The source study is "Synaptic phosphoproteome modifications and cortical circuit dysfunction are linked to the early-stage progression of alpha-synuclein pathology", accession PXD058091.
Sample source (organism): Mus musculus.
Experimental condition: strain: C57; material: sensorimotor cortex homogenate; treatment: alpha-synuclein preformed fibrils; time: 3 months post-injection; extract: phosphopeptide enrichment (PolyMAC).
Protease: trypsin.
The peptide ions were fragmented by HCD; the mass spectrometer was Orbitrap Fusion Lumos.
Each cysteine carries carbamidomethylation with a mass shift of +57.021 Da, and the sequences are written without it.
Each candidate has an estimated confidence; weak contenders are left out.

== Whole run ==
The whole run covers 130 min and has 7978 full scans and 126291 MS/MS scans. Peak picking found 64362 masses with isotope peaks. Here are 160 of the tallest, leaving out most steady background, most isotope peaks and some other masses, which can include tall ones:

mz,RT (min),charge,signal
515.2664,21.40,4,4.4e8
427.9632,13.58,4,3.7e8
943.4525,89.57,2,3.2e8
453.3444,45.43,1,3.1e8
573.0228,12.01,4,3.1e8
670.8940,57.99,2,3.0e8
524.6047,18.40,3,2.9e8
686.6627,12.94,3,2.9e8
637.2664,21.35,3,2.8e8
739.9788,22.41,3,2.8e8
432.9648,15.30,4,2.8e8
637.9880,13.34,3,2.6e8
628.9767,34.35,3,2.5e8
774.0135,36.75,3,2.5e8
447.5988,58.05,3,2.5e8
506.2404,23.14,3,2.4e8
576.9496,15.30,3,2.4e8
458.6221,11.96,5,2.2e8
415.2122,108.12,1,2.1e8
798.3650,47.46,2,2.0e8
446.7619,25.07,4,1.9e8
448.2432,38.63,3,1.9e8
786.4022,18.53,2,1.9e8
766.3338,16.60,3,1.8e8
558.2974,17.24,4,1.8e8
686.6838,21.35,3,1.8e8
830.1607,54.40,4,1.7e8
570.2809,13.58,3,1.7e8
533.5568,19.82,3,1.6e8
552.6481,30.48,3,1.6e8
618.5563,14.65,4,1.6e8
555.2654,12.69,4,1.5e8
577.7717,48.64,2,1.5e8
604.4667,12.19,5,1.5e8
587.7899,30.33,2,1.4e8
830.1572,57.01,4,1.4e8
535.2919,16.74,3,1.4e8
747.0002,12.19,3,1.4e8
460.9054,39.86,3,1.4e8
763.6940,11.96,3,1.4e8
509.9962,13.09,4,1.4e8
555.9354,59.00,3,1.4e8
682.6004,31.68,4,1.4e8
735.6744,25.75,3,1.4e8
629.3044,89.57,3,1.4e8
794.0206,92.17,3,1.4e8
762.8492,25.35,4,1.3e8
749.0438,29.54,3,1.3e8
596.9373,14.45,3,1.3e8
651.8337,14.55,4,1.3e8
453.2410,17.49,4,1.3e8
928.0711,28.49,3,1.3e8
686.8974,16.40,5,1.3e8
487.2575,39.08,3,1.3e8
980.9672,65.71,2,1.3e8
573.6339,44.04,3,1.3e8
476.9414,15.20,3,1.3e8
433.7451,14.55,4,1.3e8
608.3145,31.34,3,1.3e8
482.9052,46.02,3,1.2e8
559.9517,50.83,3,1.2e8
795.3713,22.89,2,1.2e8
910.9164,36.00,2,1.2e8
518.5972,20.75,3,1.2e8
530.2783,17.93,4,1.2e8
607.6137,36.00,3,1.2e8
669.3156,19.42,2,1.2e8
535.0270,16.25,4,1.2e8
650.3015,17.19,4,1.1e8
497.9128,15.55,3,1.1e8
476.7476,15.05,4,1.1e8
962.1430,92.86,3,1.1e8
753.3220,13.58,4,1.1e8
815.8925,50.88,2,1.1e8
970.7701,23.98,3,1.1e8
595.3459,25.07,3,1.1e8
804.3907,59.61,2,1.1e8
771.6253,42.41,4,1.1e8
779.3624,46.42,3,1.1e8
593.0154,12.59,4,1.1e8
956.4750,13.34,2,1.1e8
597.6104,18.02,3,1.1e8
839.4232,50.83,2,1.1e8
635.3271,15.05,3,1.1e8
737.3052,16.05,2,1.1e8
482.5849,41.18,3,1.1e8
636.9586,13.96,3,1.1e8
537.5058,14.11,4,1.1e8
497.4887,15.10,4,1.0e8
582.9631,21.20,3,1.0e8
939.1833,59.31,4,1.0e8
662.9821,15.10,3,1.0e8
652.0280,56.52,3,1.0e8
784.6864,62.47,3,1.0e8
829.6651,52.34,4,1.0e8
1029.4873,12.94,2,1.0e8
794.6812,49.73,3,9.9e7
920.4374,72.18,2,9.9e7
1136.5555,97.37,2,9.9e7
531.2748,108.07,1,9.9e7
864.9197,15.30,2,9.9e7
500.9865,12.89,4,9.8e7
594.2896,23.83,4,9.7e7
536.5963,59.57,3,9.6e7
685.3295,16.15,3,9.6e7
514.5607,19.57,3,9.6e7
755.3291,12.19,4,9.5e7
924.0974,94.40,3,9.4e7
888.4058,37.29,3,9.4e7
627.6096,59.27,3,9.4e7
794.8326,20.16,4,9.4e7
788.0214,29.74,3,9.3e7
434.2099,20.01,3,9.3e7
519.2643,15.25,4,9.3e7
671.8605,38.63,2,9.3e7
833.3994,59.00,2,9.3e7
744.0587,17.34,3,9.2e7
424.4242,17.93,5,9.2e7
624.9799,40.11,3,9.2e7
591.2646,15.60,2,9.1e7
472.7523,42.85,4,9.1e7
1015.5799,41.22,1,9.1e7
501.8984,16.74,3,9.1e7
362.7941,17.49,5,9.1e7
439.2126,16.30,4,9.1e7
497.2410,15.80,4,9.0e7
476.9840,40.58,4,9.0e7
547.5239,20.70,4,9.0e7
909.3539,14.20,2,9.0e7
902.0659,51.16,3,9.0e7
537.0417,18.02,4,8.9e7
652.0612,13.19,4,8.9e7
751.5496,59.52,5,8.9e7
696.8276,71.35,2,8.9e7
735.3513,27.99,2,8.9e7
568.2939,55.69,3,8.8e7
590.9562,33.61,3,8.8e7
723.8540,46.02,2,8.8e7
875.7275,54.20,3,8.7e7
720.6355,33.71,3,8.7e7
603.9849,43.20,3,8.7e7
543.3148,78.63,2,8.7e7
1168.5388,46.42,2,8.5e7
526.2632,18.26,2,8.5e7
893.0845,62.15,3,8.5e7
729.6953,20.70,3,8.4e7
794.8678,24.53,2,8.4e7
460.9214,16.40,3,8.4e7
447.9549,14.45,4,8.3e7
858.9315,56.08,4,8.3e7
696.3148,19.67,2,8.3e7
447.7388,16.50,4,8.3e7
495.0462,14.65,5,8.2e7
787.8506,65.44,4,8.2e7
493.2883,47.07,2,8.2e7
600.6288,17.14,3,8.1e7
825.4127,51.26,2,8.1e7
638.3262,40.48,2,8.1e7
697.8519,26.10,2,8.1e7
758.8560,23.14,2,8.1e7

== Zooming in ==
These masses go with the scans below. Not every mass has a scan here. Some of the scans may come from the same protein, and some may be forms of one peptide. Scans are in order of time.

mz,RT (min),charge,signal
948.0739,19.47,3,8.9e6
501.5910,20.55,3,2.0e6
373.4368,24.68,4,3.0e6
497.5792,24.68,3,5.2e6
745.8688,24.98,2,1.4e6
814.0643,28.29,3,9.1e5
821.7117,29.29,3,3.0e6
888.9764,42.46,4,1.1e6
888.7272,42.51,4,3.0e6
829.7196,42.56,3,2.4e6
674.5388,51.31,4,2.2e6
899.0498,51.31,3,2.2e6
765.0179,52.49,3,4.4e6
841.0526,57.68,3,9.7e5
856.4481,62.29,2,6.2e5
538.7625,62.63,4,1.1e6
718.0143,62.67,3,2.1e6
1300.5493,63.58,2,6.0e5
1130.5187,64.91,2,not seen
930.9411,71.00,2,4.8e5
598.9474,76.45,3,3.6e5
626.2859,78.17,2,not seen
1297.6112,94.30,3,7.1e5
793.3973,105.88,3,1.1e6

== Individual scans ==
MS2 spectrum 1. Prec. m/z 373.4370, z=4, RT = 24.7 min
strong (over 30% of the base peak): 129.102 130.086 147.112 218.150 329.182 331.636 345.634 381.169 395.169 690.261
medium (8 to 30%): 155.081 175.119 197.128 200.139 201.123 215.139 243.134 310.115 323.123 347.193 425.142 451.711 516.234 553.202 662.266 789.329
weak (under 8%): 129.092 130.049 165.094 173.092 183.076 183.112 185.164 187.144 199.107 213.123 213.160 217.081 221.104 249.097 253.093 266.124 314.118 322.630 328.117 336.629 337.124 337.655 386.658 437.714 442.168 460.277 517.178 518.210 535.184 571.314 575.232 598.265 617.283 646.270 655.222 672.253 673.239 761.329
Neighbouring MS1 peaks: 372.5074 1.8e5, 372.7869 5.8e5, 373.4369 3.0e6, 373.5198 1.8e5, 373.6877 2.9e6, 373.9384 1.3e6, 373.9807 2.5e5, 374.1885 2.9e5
Fragment annotation: y1+ +K at 147.112; y2+ +A at 218.150; y3+ +E at 347.193; y4+ +L at 460.277; b3+ +DGH at 310.115; b4+ +D at 425.142; b5+ +Q at 553.202; b6+ +H at 690.261; b6++ at 345.634; b7+ +V at 789.329; b7++ at 395.169; b8++ +L at 451.711; b9++ +E at 516.234; y1-H2O+ at 129.102; y1-NH3+ at 130.086; y2-H2O+ at 200.139; y2-NH3+ at 201.123; y3-H2O+ at 329.182; y3-H2O++ at 165.094; y5-H2O+ at 571.314; b6-H2O+ at 672.253; b6-NH3+ at 673.239; b6-H2O++ at 336.629; b6-NH3++ at 337.124; b7-NH3++ at 386.658; a6+ at 662.266; a7+ at 761.329; internal VL-CO at 185.164; internal VL at 213.160; internal LE-CO at 215.139; internal LE at 243.134; internal HD at 253.093; internal QH at 266.124; internal HDQH at 518.210
Proposed peptides: {"DGHDQHVLELEAK": "firm, 99%"}
From: CAP-Gly domain-containing linker protein 1 (Clip1, Q922J3)

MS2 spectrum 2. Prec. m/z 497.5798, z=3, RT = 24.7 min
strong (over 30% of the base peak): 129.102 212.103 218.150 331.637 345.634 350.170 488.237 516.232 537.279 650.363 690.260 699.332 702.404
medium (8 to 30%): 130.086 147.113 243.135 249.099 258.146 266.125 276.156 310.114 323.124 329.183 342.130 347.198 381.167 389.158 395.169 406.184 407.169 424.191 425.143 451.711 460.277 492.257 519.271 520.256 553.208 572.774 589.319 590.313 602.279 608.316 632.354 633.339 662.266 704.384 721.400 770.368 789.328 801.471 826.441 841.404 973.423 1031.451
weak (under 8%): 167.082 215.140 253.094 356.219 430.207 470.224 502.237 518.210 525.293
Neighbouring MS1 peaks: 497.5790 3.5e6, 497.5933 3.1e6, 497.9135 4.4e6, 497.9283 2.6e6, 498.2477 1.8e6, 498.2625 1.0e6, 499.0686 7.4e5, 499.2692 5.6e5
The same neutral mass as scan 1, at another charge and at about the same time. Recurring here: that scan's b7+, b7++, b8++, b9++, y1+, y2+, y3+ and y4+.
Fragment annotation: y1+ +K at 147.113; y2+ +A at 218.150; y3+ +E at 347.198; y4+ +L at 460.277; y5+ +E at 589.319; y6+ +L at 702.404; y7+ +V at 801.471; b3+ +DGH at 310.114; b4+ +D at 425.143; b5+ +Q at 553.208; b6+ +H at 690.260; b6++ at 345.634; b7+ +V at 789.328; b7++ at 395.169; b8++ +L at 451.711; b9+ +E at 1031.451; b9++ at 516.232; b10++ +L at 572.774; y1-H2O+ at 129.102; y1-NH3+ at 130.086; y3-H2O+ at 329.183; a6+ at 662.266; internal LEL at 356.219; internal HDQH at 518.210
Proposed peptides: {"DGHDQHVLELEAK": "firm, 99%"}
From: CAP-Gly domain-containing linker protein 1 (Clip1, Q922J3)

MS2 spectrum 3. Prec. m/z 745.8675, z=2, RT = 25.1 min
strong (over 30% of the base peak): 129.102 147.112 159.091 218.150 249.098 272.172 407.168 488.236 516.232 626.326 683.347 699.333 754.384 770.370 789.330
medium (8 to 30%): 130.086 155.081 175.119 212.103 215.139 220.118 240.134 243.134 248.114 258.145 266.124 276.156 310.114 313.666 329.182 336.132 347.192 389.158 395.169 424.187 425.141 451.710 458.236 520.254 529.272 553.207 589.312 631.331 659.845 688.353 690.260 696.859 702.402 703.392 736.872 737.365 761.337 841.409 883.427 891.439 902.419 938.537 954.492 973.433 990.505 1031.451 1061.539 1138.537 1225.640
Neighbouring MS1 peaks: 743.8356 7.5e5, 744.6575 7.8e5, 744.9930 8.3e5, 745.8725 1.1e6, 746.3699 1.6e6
Same neutral mass as scan 1, at another charge and at about the same time. Shared peaks include scan 1's b6+, b7+, b7++, b8++, b9++, y1+, y2+ and y3+.
Fragment annotation: y1+ +K at 147.112; y2+ +A at 218.150; y3+ +E at 347.192; y5+ +EL at 589.312; y6+ +L at 702.402; y8+ +HV at 938.537; y11++ +HDQ at 659.845; y12++ +G at 688.353; b3+ +DGH at 310.114; b4+ +D at 425.141; b5+ +Q at 553.207; b6+ +H at 690.260; b7+ +V at 789.330; b7++ at 395.169; b8+ +L at 902.419; b8++ at 451.710; b9+ +E at 1031.451; b9++ at 516.232; y1-H2O+ at 129.102; y1-NH3+ at 130.086; y3-H2O+ at 329.182; a7+ at 761.337; precursor-H2O++ at 736.872; precursor-NH3++ at 737.365
Proposed peptides: {"DGHDQHVLELEAK": "firm, 99%"}
From: CAP-Gly domain-containing linker protein 1 (Clip1, Q922J3)

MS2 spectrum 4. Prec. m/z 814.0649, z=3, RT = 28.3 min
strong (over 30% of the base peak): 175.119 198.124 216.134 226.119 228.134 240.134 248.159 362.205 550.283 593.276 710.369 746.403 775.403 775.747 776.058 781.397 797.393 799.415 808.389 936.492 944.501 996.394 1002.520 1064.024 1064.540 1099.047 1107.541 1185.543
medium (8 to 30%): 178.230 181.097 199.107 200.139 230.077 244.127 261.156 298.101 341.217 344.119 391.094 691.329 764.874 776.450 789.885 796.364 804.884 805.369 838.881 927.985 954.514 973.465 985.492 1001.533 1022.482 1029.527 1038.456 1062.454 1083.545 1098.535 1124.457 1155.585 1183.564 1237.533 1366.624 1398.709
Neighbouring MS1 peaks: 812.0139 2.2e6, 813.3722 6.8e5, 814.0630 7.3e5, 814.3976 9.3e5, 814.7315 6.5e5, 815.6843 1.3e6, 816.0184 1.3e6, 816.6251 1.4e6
Fragment annotation: y2+ +TK at 248.159; y3+ +N at 362.205; y5+ +ST at 550.283; y7+ +PV at 746.403; y9+ +PT at 944.501; y18++ at 936.492; y20++ +AD at 1029.527; b2+ +KS at 216.134; y18-NH3++ at 927.985; y19-NH3++ at 985.492; y21-H3PO4++ at 1064.024; y22-H3PO4++ at 1107.541; b2-H2O+ at 198.124; b2-NH3+ at 199.107; b10-H3PO4+ at 973.465; b12-H2O+ at 1237.533; b14-H3PO4+ at 1398.709; b16-H2O++ at 838.881; b22-H3PO4++ at 1098.535; precursor-H3PO4+++ at 781.397; precursor-NH3+++ at 808.389
Proposed peptides: {"KSS[Phospho]ADSTSARPSQIPTPVSTNTK": "good, 85%", "KS[Phospho]SADSTSARPSQIPTPVSTNTK": "speculative, 10%"}
These differ only in where the modification sits.
From: Adenomatous polyposis coli protein (Apc, Q61315)

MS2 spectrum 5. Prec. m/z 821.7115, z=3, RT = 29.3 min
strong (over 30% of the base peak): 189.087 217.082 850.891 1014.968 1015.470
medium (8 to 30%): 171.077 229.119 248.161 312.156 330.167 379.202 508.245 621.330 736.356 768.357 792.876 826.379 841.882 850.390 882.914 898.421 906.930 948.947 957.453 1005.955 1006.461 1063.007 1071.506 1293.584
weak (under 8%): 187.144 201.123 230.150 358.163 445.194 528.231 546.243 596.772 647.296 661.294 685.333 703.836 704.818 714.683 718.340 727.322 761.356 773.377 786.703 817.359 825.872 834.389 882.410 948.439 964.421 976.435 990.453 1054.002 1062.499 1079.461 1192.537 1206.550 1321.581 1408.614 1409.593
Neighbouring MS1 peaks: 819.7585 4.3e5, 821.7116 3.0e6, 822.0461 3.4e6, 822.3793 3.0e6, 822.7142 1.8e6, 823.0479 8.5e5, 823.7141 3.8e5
Fragment annotation: y9+ at 1079.461; y13++ at 761.356; y14++ +E at 825.872; b2+ +DL at 229.119; y8-H2O+ at 964.421; y14-NH3++ at 817.359; a2+ at 201.123; y14++ M+1 at 826.379
Proposed peptides: {"DLQRPDSEHAFSPGSENFDWK picked at isotope +1": "tentative, 45%"}
From: Adenomatous polyposis coli protein (Apc, Q61315), if the peptide is right

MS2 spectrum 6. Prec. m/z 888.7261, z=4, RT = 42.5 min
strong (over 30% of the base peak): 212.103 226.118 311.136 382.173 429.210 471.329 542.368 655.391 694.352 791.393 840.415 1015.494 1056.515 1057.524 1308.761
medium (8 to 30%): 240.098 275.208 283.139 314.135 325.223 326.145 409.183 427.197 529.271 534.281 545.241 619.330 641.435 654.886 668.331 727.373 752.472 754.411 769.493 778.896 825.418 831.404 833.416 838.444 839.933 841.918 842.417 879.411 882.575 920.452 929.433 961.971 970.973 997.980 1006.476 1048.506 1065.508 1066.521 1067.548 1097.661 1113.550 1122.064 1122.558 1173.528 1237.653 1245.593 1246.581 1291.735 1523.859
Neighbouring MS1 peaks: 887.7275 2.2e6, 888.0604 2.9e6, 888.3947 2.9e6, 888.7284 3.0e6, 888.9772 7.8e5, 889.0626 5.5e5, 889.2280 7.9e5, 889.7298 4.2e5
Fragment annotation: y2+ +KK at 275.208; y4+ +PV at 471.329; y5+ +A at 542.368; y6+ +V at 641.435; y7+ +Q at 769.493; y8+ +L at 882.575; y10+ +NT at 1097.661; y12+ +PN at 1308.761; y12++ at 654.886; b4+ at 529.271; b6+ +PK at 754.411; b9+ +PTD at 1067.548; b9++ at 534.281; b11+ +VA at 1237.653; b11++ at 619.330; b14++ +SQE at 791.393; b15++ +T at 841.918; b20++ at 1065.508; b21++ +L at 1122.064; y7-NH3+ at 752.472; y12-NH3+ at 1291.735; b2-H2O+ at 226.118; b15-NH3++ at 833.416; b17-NH3++ at 920.452; b18-NH3++ at 970.973; b19-NH3++ at 1006.476; b20-H2O++ at 1056.515; b21-NH3++ at 1113.550; internal PN at 212.103; internal PTD at 314.135; internal PVK at 325.223; internal PNN at 326.145; internal PNNT at 427.197; y12++ M+1 at 655.391; b15++ M+1 at 842.417; b21++ M+1 at 1122.558
Proposed peptides: {"DKERPKPTDVASQETSSTATLPNNTLQVAPVKK picked at isotope +1": "good, 90%"}
From: FLYWCH-type zinc finger-containing protein 1 (Flywch1, Q8CI03)

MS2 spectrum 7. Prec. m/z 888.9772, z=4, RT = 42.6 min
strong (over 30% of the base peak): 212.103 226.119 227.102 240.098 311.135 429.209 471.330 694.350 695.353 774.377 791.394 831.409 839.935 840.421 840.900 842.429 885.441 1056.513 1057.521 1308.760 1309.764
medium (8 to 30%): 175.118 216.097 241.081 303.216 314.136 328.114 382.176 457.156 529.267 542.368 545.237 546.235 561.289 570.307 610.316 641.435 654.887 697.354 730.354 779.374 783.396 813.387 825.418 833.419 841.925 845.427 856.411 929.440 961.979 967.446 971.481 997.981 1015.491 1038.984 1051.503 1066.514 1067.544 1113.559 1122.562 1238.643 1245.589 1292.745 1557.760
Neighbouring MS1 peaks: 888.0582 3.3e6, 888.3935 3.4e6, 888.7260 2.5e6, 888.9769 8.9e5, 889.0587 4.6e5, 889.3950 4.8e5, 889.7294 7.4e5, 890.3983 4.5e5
Fragment annotation: y4+ at 471.330; y5+ +A at 542.368; y6+ +V at 641.435; y12+ at 1308.760; y12++ at 654.887; b4+ at 529.267; b9+ at 1067.544; b14++ at 791.394; b15++ +T at 841.925; b16++ +S at 885.441; b2-H2O+ at 226.119; b2-NH3+ at 227.102; b11-H2O++ at 610.316; b15-NH3++ at 833.419; b20-H2O++ at 1056.513; b21-NH3++ at 1113.559; internal PTD at 314.136; b15++ M+1 at 842.429; y12+ M+1 at 1309.764
Proposed peptides: {"DKERPKPTDVASQETSSTATLPNNTLQVAPVKK picked at isotope +2": "good, 90%"}
From: FLYWCH-type zinc finger-containing protein 1 (Flywch1, Q8CI03)

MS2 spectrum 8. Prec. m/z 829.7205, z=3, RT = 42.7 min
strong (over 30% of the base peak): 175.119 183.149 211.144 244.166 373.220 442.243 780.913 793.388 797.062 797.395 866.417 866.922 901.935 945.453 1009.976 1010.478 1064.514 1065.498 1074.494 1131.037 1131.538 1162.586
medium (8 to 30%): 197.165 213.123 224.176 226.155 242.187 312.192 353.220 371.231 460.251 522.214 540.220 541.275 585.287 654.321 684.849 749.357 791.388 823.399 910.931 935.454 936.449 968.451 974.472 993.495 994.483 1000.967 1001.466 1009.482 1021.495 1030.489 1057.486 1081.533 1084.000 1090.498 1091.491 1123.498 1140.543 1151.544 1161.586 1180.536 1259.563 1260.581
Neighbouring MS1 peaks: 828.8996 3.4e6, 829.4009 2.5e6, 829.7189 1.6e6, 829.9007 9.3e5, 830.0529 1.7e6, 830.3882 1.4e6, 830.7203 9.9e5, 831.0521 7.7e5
Fragment annotation: y1+ +R at 175.119; y3+ +PT at 373.220; y4+ +S[Phospho] at 540.220; y20++ at 1123.498; b2+ +KL at 242.187; b3+ +E at 371.231; b9+ at 1021.495; b18++ at 974.472; y4-H3PO4+ at 442.243; y4-H2O+ at 522.214; y6-H3PO4+ at 654.321; y10-H3PO4+ at 1081.533; y10-H3PO4++ at 541.275; y13-H3PO4++ at 684.849; y16-H3PO4++ at 866.417; y17-H3PO4++ at 901.935; y18-H3PO4++ at 945.453; y19-H3PO4++ at 1009.976; y20-H3PO4++ at 1074.494; y21-H3PO4++ at 1131.037; b2-H2O+ at 224.176; b3-H2O+ at 353.220; b10-H2O+ at 1090.498; b10-NH3+ at 1091.491; a9+ at 993.495; precursor-H3PO4+++ at 797.062; precursor-H3PO4+++ M+1 at 797.395; y16-H3PO4++ M+1 at 866.922; y19-H3PO4++ M+1 at 1010.478; y21-H3PO4++ M+1 at 1131.538
Proposed peptides: {"KLEESASFESLSPSSRPDS[Phospho]PTR": "firm, 98%"}
From: Adenomatous polyposis coli protein (Apc, Q61315)

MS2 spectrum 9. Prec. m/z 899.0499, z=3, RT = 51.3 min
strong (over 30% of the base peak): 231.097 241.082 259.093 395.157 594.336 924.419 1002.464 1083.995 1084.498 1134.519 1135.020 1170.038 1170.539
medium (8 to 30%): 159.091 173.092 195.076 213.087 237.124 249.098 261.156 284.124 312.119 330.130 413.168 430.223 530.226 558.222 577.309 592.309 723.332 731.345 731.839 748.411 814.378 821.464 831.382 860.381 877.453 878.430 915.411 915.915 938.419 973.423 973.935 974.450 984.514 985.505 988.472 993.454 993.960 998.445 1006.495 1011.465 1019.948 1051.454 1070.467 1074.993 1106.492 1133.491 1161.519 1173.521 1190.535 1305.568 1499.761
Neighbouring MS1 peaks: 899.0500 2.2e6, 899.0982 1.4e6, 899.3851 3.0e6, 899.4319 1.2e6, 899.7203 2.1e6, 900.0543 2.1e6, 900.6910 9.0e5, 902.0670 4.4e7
Fragment annotation: y3+ +GGK at 261.156; y6+ +PSF at 592.309; y7+ +R at 748.411; y8+ +E at 877.453; y9+ +E at 1006.495; y18++ at 1051.454; b2+ +EE at 259.093; b3+ +A at 330.130; y8-H2O++ at 430.223; y11-H3PO4+ at 1190.535; y12-H3PO4+ at 1305.568; y13-H3PO4++ at 731.345; y15-H3PO4++ at 831.382; y16-H3PO4++ at 924.419; y18-H3PO4++ at 1002.464; y19-H3PO4++ at 1083.995; y20-H3PO4++ at 1134.519; y21-H3PO4++ at 1170.038; b2-H2O+ at 241.082; b3-H2O+ at 312.119; b4-H2O+ at 413.168; a2+ at 231.097; internal AT at 173.092; immonium W at 159.091; y13-H3PO4++ M+1 at 731.839; y19-H3PO4++ M+1 at 1084.498; y20-H3PO4++ M+1 at 1135.020; y21-H3PO4++ M+1 at 1170.539
Proposed peptides: {"EEATYGVWAERDS[Phospho]DEERPSFGGK": "firm, 99%"}
From: Tuftelin-interacting protein 11 (Tfip11, Q9ERA6)

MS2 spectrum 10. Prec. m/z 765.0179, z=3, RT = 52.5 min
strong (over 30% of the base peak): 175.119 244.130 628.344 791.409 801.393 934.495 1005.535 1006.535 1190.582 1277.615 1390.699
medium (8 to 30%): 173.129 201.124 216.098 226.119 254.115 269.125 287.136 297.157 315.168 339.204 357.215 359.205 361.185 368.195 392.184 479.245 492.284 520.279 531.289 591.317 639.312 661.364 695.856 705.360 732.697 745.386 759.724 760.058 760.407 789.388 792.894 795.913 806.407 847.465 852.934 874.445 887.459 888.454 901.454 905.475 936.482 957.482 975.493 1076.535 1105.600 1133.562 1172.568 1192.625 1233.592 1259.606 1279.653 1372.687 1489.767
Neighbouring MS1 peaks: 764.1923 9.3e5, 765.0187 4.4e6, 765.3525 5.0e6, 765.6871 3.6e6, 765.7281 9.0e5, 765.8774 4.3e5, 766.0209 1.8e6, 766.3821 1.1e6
Fragment annotation: y1+ +R at 175.119; y3+ +PS at 359.205; y6+ +SSK at 661.364; y8+ +SV at 847.465; y9+ +S at 934.495; y10+ +A at 1005.535; y14++ at 705.360; b3-H3PO4+ at 254.115; y10+ M+1 at 1006.535
Proposed peptides: {"S[Phospho]PSASSLSSMSSVASSVSSKPSR": "fair, 65%", "SPSASS[Phospho]LSSMSSVASSVSSKPSR": "speculative, 5%", "SPS[Phospho]ASSLSSMSSVASSVSSKPSR": "speculative, 5%", "SPSAS[Phospho]SLSSMSSVASSVSSKPSR": "speculative, 5%"}
These differ only in where the modification sits.
From: CAP-Gly domain-containing linker protein 1 (Clip1, Q922J3)

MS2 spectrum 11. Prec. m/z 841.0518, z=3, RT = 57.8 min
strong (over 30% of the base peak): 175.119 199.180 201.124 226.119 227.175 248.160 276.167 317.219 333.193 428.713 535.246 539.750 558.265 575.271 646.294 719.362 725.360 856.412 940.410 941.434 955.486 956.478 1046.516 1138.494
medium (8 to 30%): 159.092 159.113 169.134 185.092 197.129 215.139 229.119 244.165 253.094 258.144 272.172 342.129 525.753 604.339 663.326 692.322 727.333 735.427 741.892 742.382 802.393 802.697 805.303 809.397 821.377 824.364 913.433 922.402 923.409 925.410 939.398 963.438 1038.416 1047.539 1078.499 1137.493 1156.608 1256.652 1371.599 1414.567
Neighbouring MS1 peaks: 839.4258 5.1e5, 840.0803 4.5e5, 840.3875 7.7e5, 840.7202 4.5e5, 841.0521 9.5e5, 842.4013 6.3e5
Fragment annotation: y2+ +WK at 333.193; y7+ at 925.410; y9+ +PD at 1137.493; y11+ +FS at 1371.599; b2+ +DL at 229.119; b6+ at 725.360; b8+ +SE at 941.434; b9+ +H at 1078.499; b9++ at 539.750; b10++ +A at 575.271; b12++ +FS at 692.322; a2+ at 201.124; immonium W at 159.092; y9+ M+1 at 1138.494
Proposed peptides: {"DLQRPDSEHAFSPDSENFDWK picked at isotope +1": "fair, 80%"}
From: a variant or close relative of Adenomatous polyposis coli protein (Apc, Q61315), if the peptide is right

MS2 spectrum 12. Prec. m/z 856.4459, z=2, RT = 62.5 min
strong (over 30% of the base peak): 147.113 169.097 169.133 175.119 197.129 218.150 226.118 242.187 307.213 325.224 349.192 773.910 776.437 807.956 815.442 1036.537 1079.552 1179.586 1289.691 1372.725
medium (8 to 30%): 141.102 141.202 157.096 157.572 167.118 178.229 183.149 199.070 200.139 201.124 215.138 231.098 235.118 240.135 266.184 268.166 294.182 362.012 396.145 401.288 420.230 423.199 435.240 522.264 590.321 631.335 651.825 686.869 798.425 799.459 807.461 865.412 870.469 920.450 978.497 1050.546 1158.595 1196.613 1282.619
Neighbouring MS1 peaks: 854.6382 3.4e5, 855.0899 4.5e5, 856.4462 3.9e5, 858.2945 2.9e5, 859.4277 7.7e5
Fragment annotation: y1+ +K at 147.113; y2+ +A at 218.150; y3+ +M at 349.192; y4+ +A at 420.230; y8+ at 815.442; y9+ +Y at 978.497; y10+ +T at 1079.552; y12+ +PI at 1289.691; b2+ +KL at 242.187; b3+ +T[Phospho] at 423.199; b10+ at 1179.586; y2-H2O+ at 200.139; y2-NH3+ at 201.124; y8-NH3+ at 798.425; y13-H3PO4+ at 1372.725; y13-H3PO4++ at 686.869; b3-H3PO4+ at 325.224; b7-H3PO4+ at 799.459; precursor-H3PO4++ at 807.461; internal IT-H2O at 197.129; internal IT at 215.138; internal PQ at 226.118; precursor-H3PO4++ M+1 at 807.956
Proposed peptides: {"KLT[Phospho]PITYPQGLAMAK": "firm, 99%"}
From: Ras-related C3 botulinum toxin substrate 1 (Rac1, P63001)

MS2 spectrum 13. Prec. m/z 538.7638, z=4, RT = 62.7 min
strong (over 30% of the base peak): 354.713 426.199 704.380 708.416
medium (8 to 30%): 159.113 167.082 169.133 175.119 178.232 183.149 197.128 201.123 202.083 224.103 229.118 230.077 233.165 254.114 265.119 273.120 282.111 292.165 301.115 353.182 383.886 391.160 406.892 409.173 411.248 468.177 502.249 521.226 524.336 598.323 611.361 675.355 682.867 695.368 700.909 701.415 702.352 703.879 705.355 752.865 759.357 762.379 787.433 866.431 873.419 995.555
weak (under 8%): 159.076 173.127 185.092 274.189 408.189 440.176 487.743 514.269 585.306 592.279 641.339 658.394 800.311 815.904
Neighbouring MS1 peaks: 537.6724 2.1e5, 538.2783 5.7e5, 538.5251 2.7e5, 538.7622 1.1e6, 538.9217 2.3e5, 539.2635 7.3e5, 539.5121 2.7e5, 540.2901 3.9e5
Fragment annotation: y1+ +R at 175.119; y2+ +V at 274.189; y3+ +H at 411.248; y4+ +L at 524.336; y5+ +S at 611.361; y6+ +P at 708.416; y6++ at 354.713; y9+ +SSL at 995.555; y11+++ +PG at 383.886; y16++ at 873.419; b2+ +YK at 292.165; b5+ +DAN at 592.279; b6+ +I at 705.355; b6++ at 353.182; y13-H3PO4++ at 675.355; precursor-H3PO4++++ at 514.269; internal DAN at 301.115
Proposed peptides: {"YKDANIMS[Phospho]PGSSLPSLHVR": "good, 90%", "YKDANIMSPGS[Phospho]SLPSLHVR": "speculative, 5%"}
These differ only in where the modification sits.
From: Adenomatous polyposis coli protein (Apc, Q61315)

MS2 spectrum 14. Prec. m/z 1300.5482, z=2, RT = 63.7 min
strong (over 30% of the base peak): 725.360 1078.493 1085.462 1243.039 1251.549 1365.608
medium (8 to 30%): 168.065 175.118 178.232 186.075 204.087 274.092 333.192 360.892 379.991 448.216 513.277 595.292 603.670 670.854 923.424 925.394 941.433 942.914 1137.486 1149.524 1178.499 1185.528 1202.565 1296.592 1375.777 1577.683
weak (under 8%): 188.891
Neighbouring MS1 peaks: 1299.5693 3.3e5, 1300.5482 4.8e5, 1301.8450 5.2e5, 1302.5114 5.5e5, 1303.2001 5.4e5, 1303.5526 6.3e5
Fragment annotation: y2+ +WK at 333.192; y3+ +D at 448.216; y4+ +F at 595.292; y7+ +SEN at 925.394; y9+ +PD at 1137.486; y20++ at 1243.039; b4+ at 513.277; b6+ +PD at 725.360; b8+ +SE at 941.433; b9+ +H at 1078.493; b10+ +A at 1149.524; b11+ +F at 1296.592; b8-H2O+ at 923.424; b12-H3PO4+ at 1365.608; b14-H3PO4+ at 1577.683; b19-H3PO4++ at 1085.462; b20-H3PO4++ at 1178.499; precursor-H3PO4++ at 1251.549
Proposed peptides: {"DLQRPDSEHAFS[Phospho]PDSENFDWK": "firm, 99%"}
From: a variant or close relative of Adenomatous polyposis coli protein (Apc, Q61315)

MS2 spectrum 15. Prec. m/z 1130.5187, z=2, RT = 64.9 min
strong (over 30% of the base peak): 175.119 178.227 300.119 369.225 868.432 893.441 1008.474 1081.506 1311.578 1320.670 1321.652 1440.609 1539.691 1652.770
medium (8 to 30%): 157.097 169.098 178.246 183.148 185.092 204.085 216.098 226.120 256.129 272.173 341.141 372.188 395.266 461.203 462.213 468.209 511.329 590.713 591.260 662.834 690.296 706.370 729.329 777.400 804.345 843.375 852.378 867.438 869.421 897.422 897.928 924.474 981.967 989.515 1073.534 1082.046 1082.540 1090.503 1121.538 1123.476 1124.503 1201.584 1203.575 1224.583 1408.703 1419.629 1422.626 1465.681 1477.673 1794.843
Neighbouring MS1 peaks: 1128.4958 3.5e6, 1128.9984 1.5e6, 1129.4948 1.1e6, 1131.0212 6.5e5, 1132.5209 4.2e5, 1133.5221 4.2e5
Fragment annotation: nothing assigned
Proposed peptides: none found

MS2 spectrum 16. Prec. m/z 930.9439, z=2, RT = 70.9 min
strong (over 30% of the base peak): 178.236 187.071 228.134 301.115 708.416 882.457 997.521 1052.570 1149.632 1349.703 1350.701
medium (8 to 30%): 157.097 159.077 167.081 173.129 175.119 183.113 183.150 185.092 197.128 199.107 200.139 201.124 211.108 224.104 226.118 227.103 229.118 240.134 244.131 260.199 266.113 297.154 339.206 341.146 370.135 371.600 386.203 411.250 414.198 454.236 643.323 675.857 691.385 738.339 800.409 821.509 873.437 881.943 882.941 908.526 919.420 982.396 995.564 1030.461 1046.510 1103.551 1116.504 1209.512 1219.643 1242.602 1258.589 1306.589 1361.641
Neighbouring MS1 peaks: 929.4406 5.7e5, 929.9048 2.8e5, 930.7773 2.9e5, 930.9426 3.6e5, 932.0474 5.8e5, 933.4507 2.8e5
Relative to scan 13, the neutral mass is about 291.15 Da lighter. Recurring here: scan 13's y1+, y3+, y6+, y9+ and y16++. Moved by the same mass: that scan's b6+ to 414.198 (b4+ here).
Fragment annotation: y1+ +R at 175.119; y3+ +HV at 411.250; y6+ +PSL at 708.416; y7+ +L at 821.509; y8+ +S at 908.526; y9+ +S at 995.564; y10+ +G at 1052.570; y11+ +P at 1149.632; y16++ at 873.437; b2+ +DA at 187.071; b3+ +N at 301.115; b4+ +I at 414.198; y6-NH3+ at 691.385; y13-H3PO4+ at 1349.703; a2+ at 159.077; a4+ at 386.203; precursor-H3PO4++ at 881.943
Proposed peptides: {"DANIMS[Phospho]PGSSLPSLHVR": "good, 90%"}
From: Adenomatous polyposis coli protein (Apc, Q61315)

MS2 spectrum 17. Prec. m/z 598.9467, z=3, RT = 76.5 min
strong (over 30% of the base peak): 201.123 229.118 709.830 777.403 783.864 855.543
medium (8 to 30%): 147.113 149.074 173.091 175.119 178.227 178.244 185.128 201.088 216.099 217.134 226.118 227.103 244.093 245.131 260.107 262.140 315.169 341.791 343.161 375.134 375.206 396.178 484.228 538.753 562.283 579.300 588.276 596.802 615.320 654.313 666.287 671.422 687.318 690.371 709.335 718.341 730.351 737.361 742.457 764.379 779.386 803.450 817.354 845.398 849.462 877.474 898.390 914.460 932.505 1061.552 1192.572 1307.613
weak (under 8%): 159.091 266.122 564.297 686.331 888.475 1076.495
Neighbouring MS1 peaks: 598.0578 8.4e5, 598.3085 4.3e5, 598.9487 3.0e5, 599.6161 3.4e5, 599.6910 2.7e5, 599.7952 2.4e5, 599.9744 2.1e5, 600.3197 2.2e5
Fragment annotation: y1+ +K at 147.113; y2+ +D at 262.140; y5+ +TQA at 562.283; y6+ +K at 690.371; y7+ +L at 803.450; y8+ +E at 932.505; y9+ +E at 1061.552; y10+ +M at 1192.572; y10++ at 596.802; y11+ +D at 1307.613; y11++ at 654.313; y12++ +Q at 718.341; y13++ +M at 783.864; b2+ +DL at 229.118; y3-H2O+ at 315.169; y10-NH3++ at 588.276; y12-H2O++ at 709.335; y12-NH3++ at 709.830; a2+ at 201.123; internal QD-CO at 216.099; internal QD at 244.093; internal LM at 245.131; internal MQ at 260.107; internal MQD at 375.134
Proposed peptides: {"DLMQDMEELKTQADK": "firm, 99%"}
From: CAP-Gly domain-containing linker protein 1 (Clip1, Q922J3)

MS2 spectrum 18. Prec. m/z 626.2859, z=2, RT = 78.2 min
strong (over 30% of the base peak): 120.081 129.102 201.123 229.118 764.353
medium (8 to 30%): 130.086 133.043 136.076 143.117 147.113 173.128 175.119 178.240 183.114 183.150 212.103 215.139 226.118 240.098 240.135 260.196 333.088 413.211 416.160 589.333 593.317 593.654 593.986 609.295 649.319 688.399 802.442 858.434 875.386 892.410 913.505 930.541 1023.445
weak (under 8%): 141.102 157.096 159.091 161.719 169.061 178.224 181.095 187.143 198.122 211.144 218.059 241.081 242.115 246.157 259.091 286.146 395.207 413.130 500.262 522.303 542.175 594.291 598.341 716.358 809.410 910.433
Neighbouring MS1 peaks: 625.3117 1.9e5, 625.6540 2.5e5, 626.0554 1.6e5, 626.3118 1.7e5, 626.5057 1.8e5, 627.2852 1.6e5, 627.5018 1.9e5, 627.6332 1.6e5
Against scan 17, the neutral mass is about 543.26 Da lighter. Recurring here: that scan's b2+ and y1+. Shifted by that mass: that scan's y7+ to 260.196 (y2+ here), y10+ to 649.319 (y5+ here), y11+ to 764.353 (y6+ here).
Fragment annotation: y1+ +K at 147.113; y2+ +L at 260.196; y5+ +MEE at 649.319; y6+ +D at 764.353; y7+ +Q at 892.410; y8+ +M at 1023.445; b2+ +DL at 229.118; y1-H2O+ at 129.102; y1-NH3+ at 130.086; y4-H2O+ at 500.262; y7-NH3+ at 875.386; a2+ at 201.123
Proposed peptides: {"DLMQDMEELK": "firm, 99%"}
From: CAP-Gly domain-containing linker protein 1 (Clip1, Q922J3)

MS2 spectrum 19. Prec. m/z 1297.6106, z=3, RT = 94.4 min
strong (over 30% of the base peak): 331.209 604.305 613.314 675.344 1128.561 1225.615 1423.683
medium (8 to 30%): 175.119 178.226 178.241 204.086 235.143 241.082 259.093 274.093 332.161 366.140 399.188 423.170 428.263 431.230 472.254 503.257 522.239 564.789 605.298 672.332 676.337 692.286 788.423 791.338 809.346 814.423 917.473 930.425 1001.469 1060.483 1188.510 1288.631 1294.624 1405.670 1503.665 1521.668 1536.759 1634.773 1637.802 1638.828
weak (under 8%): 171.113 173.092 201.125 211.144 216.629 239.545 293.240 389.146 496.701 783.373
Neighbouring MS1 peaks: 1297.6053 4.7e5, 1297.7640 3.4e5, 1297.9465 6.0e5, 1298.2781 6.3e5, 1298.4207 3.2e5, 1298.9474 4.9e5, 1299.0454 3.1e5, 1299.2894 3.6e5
Fragment annotation: y1+ +R at 175.119; y3+ +GV at 331.209; y5+ +GD at 503.257; y6+ +T at 604.305; y7+ +A at 675.344; y8+ +L at 788.423; y9+ +E at 917.473; y11+ +PN at 1128.561; y11++ at 564.789; y12+ +P at 1225.615; y12++ at 613.314; y14+ +ES[Phospho] at 1521.668; b3+ +VYC at 423.170; b4+ +V at 522.239; b7+ +EGT at 809.346; y13-H3PO4+ at 1294.624; y14-H3PO4+ at 1423.683; y14-H2O+ at 1503.665; y15-H3PO4+ at 1536.759; y16-H3PO4+ at 1637.802; b7-H2O+ at 791.338; b9-H2O+ at 1001.469; a2+ at 235.143; internal TA at 173.092; internal SL at 201.125; internal PI at 211.144; internal PINF at 472.254
Proposed peptides: {"VYCVEGTPINFSTATSLSDLTIES[Phospho]PPNELATGDGVR": "good, 90%"}
From: Adenomatous polyposis coli protein (Apc, Q61315)

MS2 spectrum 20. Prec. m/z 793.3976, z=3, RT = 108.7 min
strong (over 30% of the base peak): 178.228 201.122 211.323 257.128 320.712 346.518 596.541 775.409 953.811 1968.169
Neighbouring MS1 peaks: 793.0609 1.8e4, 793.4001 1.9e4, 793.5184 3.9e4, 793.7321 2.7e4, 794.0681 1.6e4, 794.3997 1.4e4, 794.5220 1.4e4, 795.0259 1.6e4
Fragment annotation: nothing assigned
Proposed peptides: unassigned

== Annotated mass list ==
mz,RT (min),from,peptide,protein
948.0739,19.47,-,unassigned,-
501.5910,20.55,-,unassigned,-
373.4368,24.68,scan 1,DGHDQHVLELEAK,Clip1
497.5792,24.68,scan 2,DGHDQHVLELEAK,Clip1
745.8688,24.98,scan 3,DGHDQHVLELEAK,Clip1
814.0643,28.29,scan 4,KSS[Phospho]ADSTSARPSQIPTPVSTNTK (site uncertain),Apc
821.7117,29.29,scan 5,DLQRPDSEHAFSPGSENFDWK picked at isotope +1 (only a guess),"Apc, if the peptide is right"
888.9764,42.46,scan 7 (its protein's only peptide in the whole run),DKERPKPTDVASQETSSTATLPNNTLQVAPVKK picked at isotope +2,Flywch1 (rests on one peptide)
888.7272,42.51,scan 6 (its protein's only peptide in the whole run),DKERPKPTDVASQETSSTATLPNNTLQVAPVKK picked at isotope +1,Flywch1 (rests on one peptide)
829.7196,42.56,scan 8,KLEESASFESLSPSSRPDS[Phospho]PTR,Apc
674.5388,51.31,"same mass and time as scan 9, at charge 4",EEATYGVWAERDS[Phospho]DEERPSFGGK,Tfip11
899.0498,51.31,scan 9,EEATYGVWAERDS[Phospho]DEERPSFGGK,Tfip11
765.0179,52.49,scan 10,S[Phospho]PSASSLSSMSSVASSVSSKPSR (site uncertain),Clip1
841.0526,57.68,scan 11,DLQRPDSEHAFSPDSENFDWK picked at isotope +1 (uncertain),"a variant or close relative of Apc, if the peptide is right"
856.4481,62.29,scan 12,KLT[Phospho]PITYPQGLAMAK,Rac1
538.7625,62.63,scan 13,YKDANIMS[Phospho]PGSSLPSLHVR (site uncertain),Apc
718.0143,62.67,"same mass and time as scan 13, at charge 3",YKDANIMS[Phospho]PGSSLPSLHVR (site uncertain),Apc
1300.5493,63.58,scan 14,DLQRPDSEHAFS[Phospho]PDSENFDWK,a variant or close relative of Apc
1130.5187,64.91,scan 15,unassigned,-
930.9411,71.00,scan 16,DANIMS[Phospho]PGSSLPSLHVR,Apc
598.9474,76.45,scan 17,DLMQDMEELKTQADK,Clip1
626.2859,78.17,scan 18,DLMQDMEELK,Clip1
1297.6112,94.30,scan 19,VYCVEGTPINFSTATSLSDLTIES[Phospho]PPNELATGDGVR,Apc
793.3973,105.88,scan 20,unassigned,-

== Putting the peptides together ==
- Scans 1, 2, 3, 10, 17 and 18: 4 peptides of CAP-Gly domain-containing linker protein 1 (Clip1, Q922J3). These scans cover residues 309-331, 396-408 and 1020-1034 of its 1391 residues.
- Scans 4, 8, 13, 14, 16 and 19: 6 peptides of Adenomatous polyposis coli protein (Apc, Q61315) or of its close relatives. Scans 5 and 11 may belong here too.